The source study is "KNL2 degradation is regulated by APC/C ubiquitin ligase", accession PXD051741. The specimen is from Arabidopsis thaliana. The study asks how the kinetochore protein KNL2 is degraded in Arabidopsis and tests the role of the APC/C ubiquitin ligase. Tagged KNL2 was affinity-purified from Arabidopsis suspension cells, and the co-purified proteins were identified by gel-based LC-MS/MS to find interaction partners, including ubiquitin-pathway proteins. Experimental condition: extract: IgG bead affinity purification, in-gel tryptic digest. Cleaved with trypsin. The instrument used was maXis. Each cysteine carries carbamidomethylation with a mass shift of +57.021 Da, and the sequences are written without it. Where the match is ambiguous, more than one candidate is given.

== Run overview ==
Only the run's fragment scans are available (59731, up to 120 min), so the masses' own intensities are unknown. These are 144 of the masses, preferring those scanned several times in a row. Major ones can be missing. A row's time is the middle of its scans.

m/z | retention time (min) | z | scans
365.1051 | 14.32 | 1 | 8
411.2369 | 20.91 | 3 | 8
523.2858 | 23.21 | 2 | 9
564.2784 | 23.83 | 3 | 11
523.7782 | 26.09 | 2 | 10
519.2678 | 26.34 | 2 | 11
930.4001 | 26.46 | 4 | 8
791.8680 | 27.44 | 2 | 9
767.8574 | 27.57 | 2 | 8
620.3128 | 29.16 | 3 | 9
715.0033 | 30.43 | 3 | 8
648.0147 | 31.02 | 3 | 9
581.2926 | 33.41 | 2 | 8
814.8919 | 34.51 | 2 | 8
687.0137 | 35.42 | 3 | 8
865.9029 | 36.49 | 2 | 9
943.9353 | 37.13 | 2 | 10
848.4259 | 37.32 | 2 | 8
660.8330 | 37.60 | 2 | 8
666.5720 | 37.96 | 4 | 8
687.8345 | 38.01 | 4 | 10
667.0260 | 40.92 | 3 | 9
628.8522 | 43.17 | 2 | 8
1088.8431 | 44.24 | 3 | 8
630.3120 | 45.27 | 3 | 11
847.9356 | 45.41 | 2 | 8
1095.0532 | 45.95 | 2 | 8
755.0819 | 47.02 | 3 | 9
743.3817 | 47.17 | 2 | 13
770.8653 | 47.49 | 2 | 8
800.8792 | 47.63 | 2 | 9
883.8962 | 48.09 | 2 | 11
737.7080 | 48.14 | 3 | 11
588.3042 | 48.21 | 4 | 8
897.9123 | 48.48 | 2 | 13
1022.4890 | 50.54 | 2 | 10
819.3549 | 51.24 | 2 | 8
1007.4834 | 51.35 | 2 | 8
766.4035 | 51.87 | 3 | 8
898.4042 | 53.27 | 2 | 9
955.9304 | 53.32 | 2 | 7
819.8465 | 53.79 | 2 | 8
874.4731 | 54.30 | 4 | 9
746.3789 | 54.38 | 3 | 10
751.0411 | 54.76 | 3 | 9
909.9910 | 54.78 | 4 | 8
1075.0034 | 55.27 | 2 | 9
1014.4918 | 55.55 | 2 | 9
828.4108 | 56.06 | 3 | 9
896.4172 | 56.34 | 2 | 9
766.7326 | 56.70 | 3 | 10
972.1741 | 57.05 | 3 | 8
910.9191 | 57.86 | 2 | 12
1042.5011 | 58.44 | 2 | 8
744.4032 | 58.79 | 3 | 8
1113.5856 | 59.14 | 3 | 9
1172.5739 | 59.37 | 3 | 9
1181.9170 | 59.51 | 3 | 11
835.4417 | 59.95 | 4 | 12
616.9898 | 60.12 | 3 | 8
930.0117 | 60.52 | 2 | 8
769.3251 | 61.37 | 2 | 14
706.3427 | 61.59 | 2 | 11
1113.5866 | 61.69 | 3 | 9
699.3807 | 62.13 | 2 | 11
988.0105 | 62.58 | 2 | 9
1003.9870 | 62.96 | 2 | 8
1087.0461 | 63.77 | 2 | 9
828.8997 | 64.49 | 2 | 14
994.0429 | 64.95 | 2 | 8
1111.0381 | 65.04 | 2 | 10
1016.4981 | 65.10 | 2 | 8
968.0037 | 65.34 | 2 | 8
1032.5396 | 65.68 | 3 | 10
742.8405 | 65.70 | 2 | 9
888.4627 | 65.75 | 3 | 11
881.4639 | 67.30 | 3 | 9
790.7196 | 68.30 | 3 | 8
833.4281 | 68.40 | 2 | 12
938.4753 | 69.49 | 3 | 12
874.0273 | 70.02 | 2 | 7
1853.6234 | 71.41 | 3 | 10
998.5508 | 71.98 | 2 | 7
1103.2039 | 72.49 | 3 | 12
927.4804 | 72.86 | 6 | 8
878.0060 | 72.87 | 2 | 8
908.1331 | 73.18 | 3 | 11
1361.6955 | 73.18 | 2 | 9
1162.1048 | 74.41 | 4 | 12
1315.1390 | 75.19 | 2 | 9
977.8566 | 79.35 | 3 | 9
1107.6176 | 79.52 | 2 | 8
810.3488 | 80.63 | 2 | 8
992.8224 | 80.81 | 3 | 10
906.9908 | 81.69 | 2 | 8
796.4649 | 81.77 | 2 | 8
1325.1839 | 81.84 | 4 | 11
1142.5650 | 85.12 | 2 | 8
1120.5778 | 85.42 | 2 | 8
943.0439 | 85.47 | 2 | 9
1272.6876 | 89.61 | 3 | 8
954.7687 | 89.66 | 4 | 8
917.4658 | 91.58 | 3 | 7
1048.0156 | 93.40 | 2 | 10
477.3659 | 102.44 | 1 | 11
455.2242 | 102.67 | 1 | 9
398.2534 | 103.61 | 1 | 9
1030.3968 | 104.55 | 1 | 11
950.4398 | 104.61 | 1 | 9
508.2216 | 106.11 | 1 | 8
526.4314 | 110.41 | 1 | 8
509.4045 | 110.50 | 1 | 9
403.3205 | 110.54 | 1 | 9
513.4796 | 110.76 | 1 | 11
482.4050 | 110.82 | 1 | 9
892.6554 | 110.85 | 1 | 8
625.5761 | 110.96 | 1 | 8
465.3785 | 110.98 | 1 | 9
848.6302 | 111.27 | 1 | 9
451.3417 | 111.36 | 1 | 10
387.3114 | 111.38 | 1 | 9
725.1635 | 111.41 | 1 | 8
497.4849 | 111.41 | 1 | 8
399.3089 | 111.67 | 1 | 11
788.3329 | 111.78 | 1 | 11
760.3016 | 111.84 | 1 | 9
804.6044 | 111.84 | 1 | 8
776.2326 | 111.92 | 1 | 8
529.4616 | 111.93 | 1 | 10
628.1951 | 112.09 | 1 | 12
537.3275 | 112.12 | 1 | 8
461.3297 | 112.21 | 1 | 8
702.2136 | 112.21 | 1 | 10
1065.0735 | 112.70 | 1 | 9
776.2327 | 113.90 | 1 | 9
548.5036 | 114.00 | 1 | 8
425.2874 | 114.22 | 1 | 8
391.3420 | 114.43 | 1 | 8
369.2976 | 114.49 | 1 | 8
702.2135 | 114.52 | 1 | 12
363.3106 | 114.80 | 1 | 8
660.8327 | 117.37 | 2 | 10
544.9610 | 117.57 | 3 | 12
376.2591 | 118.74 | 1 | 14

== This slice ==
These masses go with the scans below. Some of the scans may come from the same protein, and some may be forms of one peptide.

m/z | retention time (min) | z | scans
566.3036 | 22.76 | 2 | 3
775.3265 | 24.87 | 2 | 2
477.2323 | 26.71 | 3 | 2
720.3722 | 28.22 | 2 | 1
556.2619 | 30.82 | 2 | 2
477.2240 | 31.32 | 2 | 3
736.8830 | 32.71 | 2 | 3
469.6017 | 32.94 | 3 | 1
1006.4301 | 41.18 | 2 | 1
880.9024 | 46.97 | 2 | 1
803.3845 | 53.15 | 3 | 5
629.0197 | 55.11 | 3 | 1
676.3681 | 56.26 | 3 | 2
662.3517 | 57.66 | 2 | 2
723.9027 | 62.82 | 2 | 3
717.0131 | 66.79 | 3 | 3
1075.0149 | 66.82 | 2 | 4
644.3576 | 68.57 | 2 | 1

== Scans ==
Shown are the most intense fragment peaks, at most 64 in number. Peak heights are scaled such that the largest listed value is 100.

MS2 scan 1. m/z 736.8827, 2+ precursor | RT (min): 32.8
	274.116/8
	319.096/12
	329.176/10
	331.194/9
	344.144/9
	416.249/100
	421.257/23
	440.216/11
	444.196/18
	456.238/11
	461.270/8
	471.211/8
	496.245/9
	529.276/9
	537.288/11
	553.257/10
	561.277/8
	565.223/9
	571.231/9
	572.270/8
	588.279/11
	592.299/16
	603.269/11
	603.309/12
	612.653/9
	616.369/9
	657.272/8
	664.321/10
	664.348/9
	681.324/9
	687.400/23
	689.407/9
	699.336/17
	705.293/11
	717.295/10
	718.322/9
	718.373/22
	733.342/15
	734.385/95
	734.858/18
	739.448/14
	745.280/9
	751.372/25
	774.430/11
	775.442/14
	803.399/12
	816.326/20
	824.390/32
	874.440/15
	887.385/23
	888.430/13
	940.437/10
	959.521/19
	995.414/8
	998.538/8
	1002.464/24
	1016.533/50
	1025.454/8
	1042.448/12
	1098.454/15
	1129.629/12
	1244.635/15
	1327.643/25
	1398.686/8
Suggested sequence: EVDLGGQSATVPATK
Probability: 0.99
Source protein: hypothetical protein (AT9943_LOCUS16530, A0A7G2F229)
What each peak is: 416.249 is y4, 616.369 is y6, 687.400 is y7, 774.430 is y8, 959.521 is y10, 1016.533 is y11, 1129.629 is y12, 1244.635 is y13, 344.144 is b3, 699.336 is b7, 998.538 is y11-H2O, 496.245 is b5-H2O, 553.257 is b6-H2O, 681.324 is b7-H2O, 940.437 is b10-H2O

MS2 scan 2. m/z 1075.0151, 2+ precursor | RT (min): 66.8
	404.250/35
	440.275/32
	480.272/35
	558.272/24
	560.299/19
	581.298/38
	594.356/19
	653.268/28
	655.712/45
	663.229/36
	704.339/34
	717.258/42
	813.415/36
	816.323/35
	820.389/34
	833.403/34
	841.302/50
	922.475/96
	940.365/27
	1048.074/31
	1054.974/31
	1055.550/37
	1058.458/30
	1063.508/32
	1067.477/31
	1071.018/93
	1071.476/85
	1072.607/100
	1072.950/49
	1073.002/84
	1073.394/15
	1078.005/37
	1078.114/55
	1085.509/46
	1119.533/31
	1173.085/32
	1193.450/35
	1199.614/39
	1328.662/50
Suggested sequence: DFGDSGFDVHDPFPVLGVTK
Probability: 0.60
Other candidates: other (confidence 0.40)
Source protein: Uncharacterized protein (AXX17_At3g44550, A0A178V8C7), if the peptide is right
What each peak is: 404.250 is y4, 1072.607 is y10, 841.302 is b8, 940.365 is b9

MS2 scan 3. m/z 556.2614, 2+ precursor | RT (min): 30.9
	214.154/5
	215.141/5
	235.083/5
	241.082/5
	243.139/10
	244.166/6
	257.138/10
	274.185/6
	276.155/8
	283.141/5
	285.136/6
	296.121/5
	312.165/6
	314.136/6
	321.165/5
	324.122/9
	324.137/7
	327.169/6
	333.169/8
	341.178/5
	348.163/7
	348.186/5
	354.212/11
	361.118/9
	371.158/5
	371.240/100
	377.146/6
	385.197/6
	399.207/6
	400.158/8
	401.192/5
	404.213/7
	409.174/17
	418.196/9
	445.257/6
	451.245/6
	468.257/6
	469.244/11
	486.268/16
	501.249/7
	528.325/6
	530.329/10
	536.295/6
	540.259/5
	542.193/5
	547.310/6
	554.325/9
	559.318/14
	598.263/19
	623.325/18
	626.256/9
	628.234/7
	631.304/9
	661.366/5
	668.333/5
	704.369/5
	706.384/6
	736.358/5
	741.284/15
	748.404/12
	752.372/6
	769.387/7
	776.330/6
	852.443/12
Suggested sequence: [Gln->pyro-Glu]-QTEFHDPVR
Probability: 0.55
Other candidates: other (confidence 0.45)
Source protein: Uncharacterized protein (AXX17_At3g44550, A0A178V8C7), if the peptide is right
What each peak is: 274.185 is y2, 371.240 is y3, 486.268 is y4, 623.325 is y5, 312.165 is y5²⁺, 626.256 is b5, 741.284 is b6, 354.212 is y3-NH3, 468.257 is y4-H2O, 469.244 is y4-NH3, 324.122 is b3-H2O, 314.136 is a3, 598.263 is a5, 400.158 is FHD internal

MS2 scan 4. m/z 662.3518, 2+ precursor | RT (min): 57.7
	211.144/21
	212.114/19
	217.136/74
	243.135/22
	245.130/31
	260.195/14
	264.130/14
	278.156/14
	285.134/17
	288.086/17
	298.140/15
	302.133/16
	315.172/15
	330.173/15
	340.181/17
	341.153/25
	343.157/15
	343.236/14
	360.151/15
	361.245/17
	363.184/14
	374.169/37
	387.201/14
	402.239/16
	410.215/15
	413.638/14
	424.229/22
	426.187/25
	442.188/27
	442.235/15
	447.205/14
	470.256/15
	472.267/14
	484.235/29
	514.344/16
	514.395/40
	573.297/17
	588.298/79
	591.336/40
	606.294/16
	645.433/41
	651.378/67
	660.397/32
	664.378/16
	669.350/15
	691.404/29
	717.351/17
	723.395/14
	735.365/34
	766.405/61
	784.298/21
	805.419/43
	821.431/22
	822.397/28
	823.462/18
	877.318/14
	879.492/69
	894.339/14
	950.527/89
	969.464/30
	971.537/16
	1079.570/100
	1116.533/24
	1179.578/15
Suggested sequence: MLEALDYSLIR
Probability: 0.99
Source protein: hypothetical protein (AT9943_LOCUS16530, A0A7G2F229)
What each peak is: 651.378 is y5, 766.405 is y6, 879.492 is y7, 950.527 is y8, 1079.570 is y9, 245.130 is b2, 374.169 is b3, 217.136 is a2

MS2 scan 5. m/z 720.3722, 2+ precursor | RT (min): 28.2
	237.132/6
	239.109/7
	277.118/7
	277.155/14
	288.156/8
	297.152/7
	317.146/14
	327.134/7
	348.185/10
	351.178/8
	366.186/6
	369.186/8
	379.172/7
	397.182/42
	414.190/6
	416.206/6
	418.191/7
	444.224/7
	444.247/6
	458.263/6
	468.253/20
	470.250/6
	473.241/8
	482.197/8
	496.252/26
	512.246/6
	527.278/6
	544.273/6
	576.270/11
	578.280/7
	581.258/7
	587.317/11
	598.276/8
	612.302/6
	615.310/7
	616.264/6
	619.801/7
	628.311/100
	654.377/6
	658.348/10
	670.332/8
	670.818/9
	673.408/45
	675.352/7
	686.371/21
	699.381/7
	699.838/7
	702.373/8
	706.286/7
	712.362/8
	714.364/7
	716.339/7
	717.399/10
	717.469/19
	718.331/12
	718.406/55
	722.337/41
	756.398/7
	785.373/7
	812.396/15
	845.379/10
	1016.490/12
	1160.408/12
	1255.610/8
Suggested sequence: AIPAAGFHVTEGNR
Probability: 0.90
Source protein: hypothetical protein (AT9943_LOCUS16530, A0A7G2F229)
What each peak is: 576.270 is y5, 675.352 is y6, 812.396 is y7, 1016.490 is y9, 544.273 is y10²⁺, 1255.610 is y12, 628.311 is y12²⁺, 619.801 is y12-NH3²⁺, 444.224 is PAAGF internal

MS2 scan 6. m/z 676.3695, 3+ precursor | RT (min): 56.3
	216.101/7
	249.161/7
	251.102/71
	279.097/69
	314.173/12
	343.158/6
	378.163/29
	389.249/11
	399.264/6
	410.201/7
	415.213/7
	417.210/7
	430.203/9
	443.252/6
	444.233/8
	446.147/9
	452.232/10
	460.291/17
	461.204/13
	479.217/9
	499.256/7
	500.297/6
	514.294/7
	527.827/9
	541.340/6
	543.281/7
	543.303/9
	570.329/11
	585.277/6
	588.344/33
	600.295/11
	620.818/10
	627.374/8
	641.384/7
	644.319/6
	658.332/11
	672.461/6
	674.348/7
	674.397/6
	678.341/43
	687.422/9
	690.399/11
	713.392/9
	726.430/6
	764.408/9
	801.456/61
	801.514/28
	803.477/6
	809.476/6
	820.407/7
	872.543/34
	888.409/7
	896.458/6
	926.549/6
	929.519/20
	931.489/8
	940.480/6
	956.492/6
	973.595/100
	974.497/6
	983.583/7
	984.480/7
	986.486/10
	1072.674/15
Suggested sequence: no peptide assigned
A peptide near this m/z would explain some peaks: DYVTAETLVLVK, charge 2, m/z 675.88; its peaks: 279.097 is b2, 378.163 is b3, 479.217 is b4, 672.461 is y6, 872.543 is y8, 973.595 is y9

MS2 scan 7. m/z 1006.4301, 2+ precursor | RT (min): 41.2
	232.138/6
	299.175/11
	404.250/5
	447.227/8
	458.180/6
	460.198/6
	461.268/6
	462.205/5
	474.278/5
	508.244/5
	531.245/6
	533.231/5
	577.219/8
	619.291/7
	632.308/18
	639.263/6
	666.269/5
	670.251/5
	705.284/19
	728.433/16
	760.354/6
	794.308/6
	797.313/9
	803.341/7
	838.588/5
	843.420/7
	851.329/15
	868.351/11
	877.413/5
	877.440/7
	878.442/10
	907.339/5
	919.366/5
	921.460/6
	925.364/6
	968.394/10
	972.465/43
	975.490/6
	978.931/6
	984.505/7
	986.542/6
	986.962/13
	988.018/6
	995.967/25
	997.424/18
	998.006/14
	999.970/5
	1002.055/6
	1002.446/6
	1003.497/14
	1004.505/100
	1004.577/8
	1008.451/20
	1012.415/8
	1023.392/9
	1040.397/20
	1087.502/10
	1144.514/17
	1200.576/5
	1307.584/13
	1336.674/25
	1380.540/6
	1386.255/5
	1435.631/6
Suggested sequence: ENFGEQYGDPGWGQSQGR
Probability: 0.90
Source protein: Uncharacterized protein (AXX17_At3g44550, A0A178V8C7)
What each peak is: 232.138 is y2, 447.227 is y4, 632.308 is y6, 972.465 is y9, 1087.502 is y10, 1144.514 is y11, 1307.584 is y12, 1435.631 is y13, 577.219 is b5, 705.284 is b6, 868.351 is b7, 925.364 is b8, 1040.397 is b9, 1380.540 is b12, 851.329 is b7-NH3, 997.424 is prec-H2O²⁺

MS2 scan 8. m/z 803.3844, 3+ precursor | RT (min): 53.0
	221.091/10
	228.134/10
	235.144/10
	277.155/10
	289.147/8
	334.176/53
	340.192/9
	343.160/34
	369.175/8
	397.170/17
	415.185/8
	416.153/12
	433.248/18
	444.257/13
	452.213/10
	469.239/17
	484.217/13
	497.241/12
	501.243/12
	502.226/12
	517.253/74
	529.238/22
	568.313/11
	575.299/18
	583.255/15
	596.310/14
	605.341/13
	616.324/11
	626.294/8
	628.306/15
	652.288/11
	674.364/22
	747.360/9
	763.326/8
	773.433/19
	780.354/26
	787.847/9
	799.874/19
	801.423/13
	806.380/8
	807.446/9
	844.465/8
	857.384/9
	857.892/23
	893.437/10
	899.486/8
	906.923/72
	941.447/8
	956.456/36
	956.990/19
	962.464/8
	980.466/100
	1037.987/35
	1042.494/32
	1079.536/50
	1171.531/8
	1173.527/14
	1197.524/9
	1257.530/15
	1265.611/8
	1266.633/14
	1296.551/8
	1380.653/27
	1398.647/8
Suggested sequence: YGLYVVDEANIETHGMVPMNR
Probability: 0.99
Source protein: Beta-galactosidase (lacZ, P00722, Escherichia coli)
What each peak is: 517.253 is y4, 616.324 is y5, 747.360 is y6, 941.447 is y8, 1042.494 is y9, 1171.531 is y10, 1398.647 is y12, 799.874 is y14²⁺, 857.384 is y15²⁺, 906.923 is y16²⁺, 956.456 is y17²⁺, 1037.987 is y18²⁺, 221.091 is b2, 334.176 is b3, 497.241 is b4, 596.310 is b5, 1380.653 is y12-H2O, 568.313 is a5, 415.185 is VDEA internal, 433.248 is GLYV internal

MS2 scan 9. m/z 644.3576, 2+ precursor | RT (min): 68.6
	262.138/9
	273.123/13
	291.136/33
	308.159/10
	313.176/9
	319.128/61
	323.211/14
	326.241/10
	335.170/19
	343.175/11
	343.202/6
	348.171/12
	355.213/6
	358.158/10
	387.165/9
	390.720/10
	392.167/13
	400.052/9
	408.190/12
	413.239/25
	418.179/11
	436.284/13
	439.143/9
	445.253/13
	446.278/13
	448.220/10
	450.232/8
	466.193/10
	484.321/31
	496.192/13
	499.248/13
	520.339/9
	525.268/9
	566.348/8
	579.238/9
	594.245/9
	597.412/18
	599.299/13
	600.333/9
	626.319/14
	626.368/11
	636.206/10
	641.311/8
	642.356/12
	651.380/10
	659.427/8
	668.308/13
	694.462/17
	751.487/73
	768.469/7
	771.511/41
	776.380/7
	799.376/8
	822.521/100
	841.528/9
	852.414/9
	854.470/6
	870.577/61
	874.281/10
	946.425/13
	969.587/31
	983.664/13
Suggested sequence: [Delta:H(2)C(2)]-EYFAGPLPLVR
Probability: 0.90
Source protein: Uncharacterized protein (AXX17_At3g44550, A0A178V8C7)
What each peak is: 484.321 is y4, 597.412 is y5, 694.462 is y6, 751.487 is y7, 822.521 is y8, 969.587 is y9, 319.128 is b2, 466.193 is b3, 594.245 is b5, 291.136 is a2

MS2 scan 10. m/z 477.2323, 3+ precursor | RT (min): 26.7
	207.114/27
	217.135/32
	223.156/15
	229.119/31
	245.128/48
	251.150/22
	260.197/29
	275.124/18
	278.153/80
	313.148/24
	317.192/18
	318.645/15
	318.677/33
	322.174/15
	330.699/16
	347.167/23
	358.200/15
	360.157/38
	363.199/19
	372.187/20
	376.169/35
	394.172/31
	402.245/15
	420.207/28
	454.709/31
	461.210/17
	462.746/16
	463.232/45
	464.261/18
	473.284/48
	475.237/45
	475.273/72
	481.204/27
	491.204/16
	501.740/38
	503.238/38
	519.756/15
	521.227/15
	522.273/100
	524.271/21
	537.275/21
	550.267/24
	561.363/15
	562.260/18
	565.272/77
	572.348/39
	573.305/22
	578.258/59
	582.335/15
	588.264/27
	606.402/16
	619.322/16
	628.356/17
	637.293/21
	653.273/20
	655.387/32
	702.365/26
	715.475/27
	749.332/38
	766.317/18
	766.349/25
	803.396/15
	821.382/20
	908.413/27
Suggested sequence: SDKPHVEDPFMK
Probability: 0.99
Source protein: Uncharacterized protein (AXX17_At3g44550, A0A178V8C7)
What each peak is: 278.153 is y2, 522.273 is y4, 637.293 is y5, 766.349 is y6, 501.740 is y8²⁺, 550.267 is y9²⁺, 565.272 is b5, 908.413 is b8, 454.709 is b8²⁺, 503.238 is b9²⁺, 313.148 is b3-H2O, 537.275 is a5, 360.157 is DPF internal, 376.169 is PFM internal, 463.232 is PHVE internal, 481.204 is HVED internal, 578.258 is PHVED internal

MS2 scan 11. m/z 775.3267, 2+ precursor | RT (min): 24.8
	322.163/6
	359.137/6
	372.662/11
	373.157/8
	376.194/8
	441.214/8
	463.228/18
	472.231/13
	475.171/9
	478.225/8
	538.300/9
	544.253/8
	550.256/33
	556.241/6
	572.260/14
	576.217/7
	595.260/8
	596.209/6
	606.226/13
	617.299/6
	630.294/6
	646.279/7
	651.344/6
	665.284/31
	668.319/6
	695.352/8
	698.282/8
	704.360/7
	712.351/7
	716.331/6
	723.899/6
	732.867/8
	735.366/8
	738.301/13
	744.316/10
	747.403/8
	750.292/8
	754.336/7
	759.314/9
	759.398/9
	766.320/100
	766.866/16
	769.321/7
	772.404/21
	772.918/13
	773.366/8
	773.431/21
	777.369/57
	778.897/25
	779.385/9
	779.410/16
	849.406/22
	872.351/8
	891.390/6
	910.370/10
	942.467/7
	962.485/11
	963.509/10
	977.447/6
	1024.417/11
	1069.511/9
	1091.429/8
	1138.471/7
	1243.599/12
Suggested sequence: QPWNNNMDSSSNR
Probability: 0.99
Source protein: Uncharacterized protein (AXX17_At3g44550, A0A178V8C7)
What each peak is: 376.194 is y3, 463.228 is y4, 550.256 is y5, 665.284 is y6, 910.370 is y8, 1024.417 is y9, 1138.471 is y10, 754.336 is b6, 766.320 is prec-H2O²⁺

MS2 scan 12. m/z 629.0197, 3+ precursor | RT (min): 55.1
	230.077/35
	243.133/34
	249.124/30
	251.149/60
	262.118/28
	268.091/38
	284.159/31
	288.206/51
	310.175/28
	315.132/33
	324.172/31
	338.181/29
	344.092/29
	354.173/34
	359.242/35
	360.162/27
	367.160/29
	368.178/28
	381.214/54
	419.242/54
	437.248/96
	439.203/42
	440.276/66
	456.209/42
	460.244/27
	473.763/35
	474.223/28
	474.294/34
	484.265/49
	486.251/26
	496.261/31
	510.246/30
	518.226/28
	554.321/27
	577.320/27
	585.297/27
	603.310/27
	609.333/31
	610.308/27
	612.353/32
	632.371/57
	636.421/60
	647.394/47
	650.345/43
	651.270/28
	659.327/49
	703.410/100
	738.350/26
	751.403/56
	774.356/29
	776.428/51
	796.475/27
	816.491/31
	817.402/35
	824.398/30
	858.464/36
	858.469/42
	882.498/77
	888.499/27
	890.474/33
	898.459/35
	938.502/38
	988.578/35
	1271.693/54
Suggested sequence: HLSVPLENLSSTLIAYK
Probability: 0.99
Source protein: hypothetical protein (AT9943_LOCUS16530, A0A7G2F229)
What each peak is: 310.175 is y2, 381.214 is y3, 882.498 is y8, 251.149 is b2, 338.181 is b3, 437.248 is b4, 647.394 is b6, 776.428 is b7, 890.474 is b8, 419.242 is b4-H2O, 284.159 is SVP internal
Probable second peptide in the scan: LTPSVLPDATAIAESLKR, charge 3, m/z 628.03; its peaks: 632.371 is y5, 703.410 is y6, 816.491 is y7, 988.578 is y9, 1271.693 is y12

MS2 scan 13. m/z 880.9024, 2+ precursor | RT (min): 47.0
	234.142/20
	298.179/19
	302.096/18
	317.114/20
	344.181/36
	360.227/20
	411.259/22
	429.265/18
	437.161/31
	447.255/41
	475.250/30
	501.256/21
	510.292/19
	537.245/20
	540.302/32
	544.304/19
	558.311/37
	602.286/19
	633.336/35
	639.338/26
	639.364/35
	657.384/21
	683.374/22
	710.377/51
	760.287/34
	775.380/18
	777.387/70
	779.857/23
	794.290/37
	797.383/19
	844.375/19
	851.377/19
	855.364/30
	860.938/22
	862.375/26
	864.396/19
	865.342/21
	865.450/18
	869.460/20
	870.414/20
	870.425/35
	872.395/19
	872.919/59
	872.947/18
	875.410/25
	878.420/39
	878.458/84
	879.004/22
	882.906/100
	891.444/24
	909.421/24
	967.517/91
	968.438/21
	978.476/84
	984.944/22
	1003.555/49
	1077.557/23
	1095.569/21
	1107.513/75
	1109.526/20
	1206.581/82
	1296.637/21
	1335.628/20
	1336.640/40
Suggested sequence: ADDYNSQGSIAEYLSK
Probability: 0.99
Source protein: Factor of DNA methylation 5 (FDM5, Q9SAI1)
What each peak is: 234.142 is y2, 510.292 is y4, 639.338 is y5, 710.377 is y6, 967.517 is y9, 1095.569 is y10, 1296.637 is y12, 302.096 is b3, 794.290 is b7, 475.250 is y9-H2O²⁺, 1077.557 is y10-H2O, 872.395 is prec-NH3²⁺

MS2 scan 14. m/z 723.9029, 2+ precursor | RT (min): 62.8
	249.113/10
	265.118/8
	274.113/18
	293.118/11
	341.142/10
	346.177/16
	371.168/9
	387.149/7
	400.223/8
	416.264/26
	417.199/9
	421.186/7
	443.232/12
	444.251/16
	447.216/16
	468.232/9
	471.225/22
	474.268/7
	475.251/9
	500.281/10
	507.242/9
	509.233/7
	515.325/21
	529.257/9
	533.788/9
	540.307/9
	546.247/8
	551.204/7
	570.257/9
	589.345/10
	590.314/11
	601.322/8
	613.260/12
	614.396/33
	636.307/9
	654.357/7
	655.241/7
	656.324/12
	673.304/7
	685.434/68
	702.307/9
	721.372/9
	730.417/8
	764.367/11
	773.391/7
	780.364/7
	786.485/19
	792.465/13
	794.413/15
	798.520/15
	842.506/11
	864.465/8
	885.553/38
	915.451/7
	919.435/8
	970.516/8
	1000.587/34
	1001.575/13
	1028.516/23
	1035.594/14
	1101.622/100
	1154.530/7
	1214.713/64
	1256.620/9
Suggested sequence: TMITDSLAVVLQR
Probability: 0.99
Source protein: Beta-galactosidase (lacZ, P00722, Escherichia coli)
What each peak is: 416.264 is y3, 515.325 is y4, 614.396 is y5, 685.434 is y6, 798.520 is y7, 885.553 is y8, 1000.587 is y9, 1101.622 is y10, 1214.713 is y11, 346.177 is b3, 417.199 is ITDS internal

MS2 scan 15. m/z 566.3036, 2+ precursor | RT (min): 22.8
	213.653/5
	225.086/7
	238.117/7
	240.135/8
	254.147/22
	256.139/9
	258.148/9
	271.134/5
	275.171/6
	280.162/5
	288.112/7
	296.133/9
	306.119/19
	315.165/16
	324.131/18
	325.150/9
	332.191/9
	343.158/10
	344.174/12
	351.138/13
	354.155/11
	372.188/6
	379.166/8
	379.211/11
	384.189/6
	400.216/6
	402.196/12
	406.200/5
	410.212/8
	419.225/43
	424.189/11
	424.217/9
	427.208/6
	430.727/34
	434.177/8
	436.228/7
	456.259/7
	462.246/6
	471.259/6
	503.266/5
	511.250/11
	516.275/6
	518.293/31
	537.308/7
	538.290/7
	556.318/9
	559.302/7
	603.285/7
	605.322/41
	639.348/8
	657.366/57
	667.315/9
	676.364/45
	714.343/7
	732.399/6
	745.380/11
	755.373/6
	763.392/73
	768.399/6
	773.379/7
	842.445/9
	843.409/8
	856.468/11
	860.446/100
Suggested sequence: ASLPSASVSGQK
Probability: 0.99
Source protein: Uncharacterized protein (AXX17_At3g44550, A0A178V8C7)
What each peak is: 275.171 is y2, 332.191 is y3, 419.225 is y4, 518.293 is y5, 605.322 is y6, 676.364 is y7, 763.392 is y8, 860.446 is y9, 430.727 is y9²⁺, 315.165 is y3-NH3, 402.196 is y4-NH3, 745.380 is y8-H2O, 254.147 is b3-H2O, 372.188 is VSGQ internal

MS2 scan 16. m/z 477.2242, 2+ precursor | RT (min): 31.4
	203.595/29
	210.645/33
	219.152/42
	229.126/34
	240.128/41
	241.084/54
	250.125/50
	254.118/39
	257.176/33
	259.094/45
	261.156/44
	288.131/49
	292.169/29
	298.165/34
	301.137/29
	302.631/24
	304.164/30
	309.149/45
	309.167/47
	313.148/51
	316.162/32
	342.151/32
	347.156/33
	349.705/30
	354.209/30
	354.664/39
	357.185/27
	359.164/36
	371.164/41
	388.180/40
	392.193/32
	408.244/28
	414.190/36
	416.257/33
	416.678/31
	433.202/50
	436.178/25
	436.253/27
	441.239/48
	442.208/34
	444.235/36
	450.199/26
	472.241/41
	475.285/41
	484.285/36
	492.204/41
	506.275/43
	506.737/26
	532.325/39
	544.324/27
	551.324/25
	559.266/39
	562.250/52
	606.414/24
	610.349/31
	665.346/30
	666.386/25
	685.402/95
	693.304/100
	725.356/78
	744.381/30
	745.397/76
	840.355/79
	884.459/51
Suggested sequence: LFMEEER
Probability: 0.90
Source protein: Uncharacterized protein (AXX17_At3g44550, A0A178V8C7)
What each peak is: 304.164 is y2, 433.202 is y3, 562.250 is y4, 840.355 is y6, 261.156 is b2, 392.193 is b3

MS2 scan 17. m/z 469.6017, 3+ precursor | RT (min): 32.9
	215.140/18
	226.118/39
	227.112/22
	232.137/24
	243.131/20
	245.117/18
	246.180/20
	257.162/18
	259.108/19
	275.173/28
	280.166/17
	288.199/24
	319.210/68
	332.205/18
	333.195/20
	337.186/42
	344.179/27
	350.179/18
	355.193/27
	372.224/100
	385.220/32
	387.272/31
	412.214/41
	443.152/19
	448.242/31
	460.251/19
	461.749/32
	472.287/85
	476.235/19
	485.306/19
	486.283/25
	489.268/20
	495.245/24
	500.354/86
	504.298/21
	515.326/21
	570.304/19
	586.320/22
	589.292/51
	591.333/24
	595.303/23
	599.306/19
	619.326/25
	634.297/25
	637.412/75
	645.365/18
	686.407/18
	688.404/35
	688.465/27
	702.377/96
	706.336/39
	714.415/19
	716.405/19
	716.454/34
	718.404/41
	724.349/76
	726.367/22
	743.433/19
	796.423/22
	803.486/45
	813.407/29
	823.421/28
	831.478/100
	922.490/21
Suggested sequence: GFDLRPHVLPQK
Probability: 0.90
Source protein: Uncharacterized protein (AXX17_At3g44550, A0A178V8C7)
What each peak is: 275.173 is y2, 372.224 is y3, 485.306 is y4, 823.421 is b7, 412.214 is b7²⁺, 922.490 is b8, 461.749 is b8²⁺, 257.162 is y2-H2O

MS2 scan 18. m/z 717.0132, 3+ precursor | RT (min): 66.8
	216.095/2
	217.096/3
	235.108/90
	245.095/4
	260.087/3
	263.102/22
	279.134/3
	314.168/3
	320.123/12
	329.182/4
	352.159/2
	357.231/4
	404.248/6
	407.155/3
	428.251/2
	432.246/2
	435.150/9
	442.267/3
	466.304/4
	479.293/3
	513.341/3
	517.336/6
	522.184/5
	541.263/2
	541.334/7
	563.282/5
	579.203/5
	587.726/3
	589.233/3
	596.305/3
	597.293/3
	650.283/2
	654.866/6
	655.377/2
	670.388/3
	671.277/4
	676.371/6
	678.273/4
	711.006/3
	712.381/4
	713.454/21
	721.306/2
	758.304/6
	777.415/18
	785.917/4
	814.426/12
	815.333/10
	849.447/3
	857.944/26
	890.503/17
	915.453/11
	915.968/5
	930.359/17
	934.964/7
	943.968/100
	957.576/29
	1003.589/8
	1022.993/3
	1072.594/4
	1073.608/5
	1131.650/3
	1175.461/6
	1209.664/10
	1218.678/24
Suggested sequence: DFGDSGFDVHDPFPVLGVTK
Probability: 0.99
Source protein: Uncharacterized protein (AXX17_At3g44550, A0A178V8C7)
What each peak is: 404.248 is y4, 517.336 is y5, 713.454 is y7, 357.231 is y7²⁺, 957.576 is y9, 479.293 is y9²⁺, 1072.594 is y10, 1209.664 is y11, 654.866 is y12²⁺, 712.381 is y13²⁺, 785.917 is y14²⁺, 814.426 is y15²⁺, 857.944 is y16²⁺, 915.453 is y17²⁺, 943.968 is y18²⁺, 263.102 is b2, 320.123 is b3, 435.150 is b4, 522.184 is b5, 579.203 is b6, 934.964 is y18-H2O²⁺, 245.095 is b2-H2O, 587.726 is b11-H2O²⁺, 758.304 is b14-H2O²⁺, 235.108 is a2, 407.155 is a4, 711.006 is prec-H2O³⁺, 260.087 is GDS internal, 352.159 is DVH internal, 466.304 is PVLGV internal

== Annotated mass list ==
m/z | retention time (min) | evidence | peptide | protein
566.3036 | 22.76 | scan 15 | ASLPSASVSGQK | Uncharacterized protein (A0A178V8C7)
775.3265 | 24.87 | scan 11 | QPWNNNMDSSSNR | Uncharacterized protein (A0A178V8C7)
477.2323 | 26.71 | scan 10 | SDKPHVEDPFMK | Uncharacterized protein (A0A178V8C7)
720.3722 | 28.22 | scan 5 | AIPAAGFHVTEGNR | hypothetical protein (A0A7G2F229)
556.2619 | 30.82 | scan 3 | [Gln->pyro-Glu]-QTEFHDPVR (uncertain) | Uncharacterized protein (A0A178V8C7), if the peptide is right
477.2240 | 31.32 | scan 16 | LFMEEER | Uncharacterized protein (A0A178V8C7)
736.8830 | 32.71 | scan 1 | EVDLGGQSATVPATK | hypothetical protein (A0A7G2F229)
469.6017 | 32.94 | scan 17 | GFDLRPHVLPQK | Uncharacterized protein (A0A178V8C7)
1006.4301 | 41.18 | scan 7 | ENFGEQYGDPGWGQSQGR | Uncharacterized protein (A0A178V8C7)
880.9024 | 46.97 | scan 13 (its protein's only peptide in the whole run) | ADDYNSQGSIAEYLSK | FDM5 (rests on one peptide)
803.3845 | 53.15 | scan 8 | YGLYVVDEANIETHGMVPMNR | lacZ
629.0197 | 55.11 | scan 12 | HLSVPLENLSSTLIAYK | hypothetical protein (A0A7G2F229)
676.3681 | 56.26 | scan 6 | unassigned | -
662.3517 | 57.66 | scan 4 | MLEALDYSLIR | hypothetical protein (A0A7G2F229)
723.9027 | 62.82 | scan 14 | TMITDSLAVVLQR | lacZ
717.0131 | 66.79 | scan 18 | DFGDSGFDVHDPFPVLGVTK | Uncharacterized protein (A0A178V8C7)
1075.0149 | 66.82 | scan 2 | DFGDSGFDVHDPFPVLGVTK (uncertain) | Uncharacterized protein (A0A178V8C7), if the peptide is right
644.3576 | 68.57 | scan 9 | [Delta:H(2)C(2)]-EYFAGPLPLVR | Uncharacterized protein (A0A178V8C7)

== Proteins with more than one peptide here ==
- Scans 1, 4, 5 and 12: 4 peptides of hypothetical protein (AT9943_LOCUS16530, A0A7G2F229). These scans cover residues 171-184, 222-238, 421-431 and 605-619 of its 828 residues.
- Scans 7, 9, 10, 11, 15, 16, 17 and 18: 8 peptides of Uncharacterized protein (AXX17_At3g44550, A0A178V8C7). These scans cover residues 187-198, 267-277, 314-325, 422-434, 457-488, 593-599 and 777-794 of its 2221 residues. Scans 2 and 3 may belong here too.
- Scans 8 and 14: 2 peptides of Beta-galactosidase (lacZ, P00722, Escherichia coli). These scans cover residues 2-14 and 406-426 of its 1024 residues.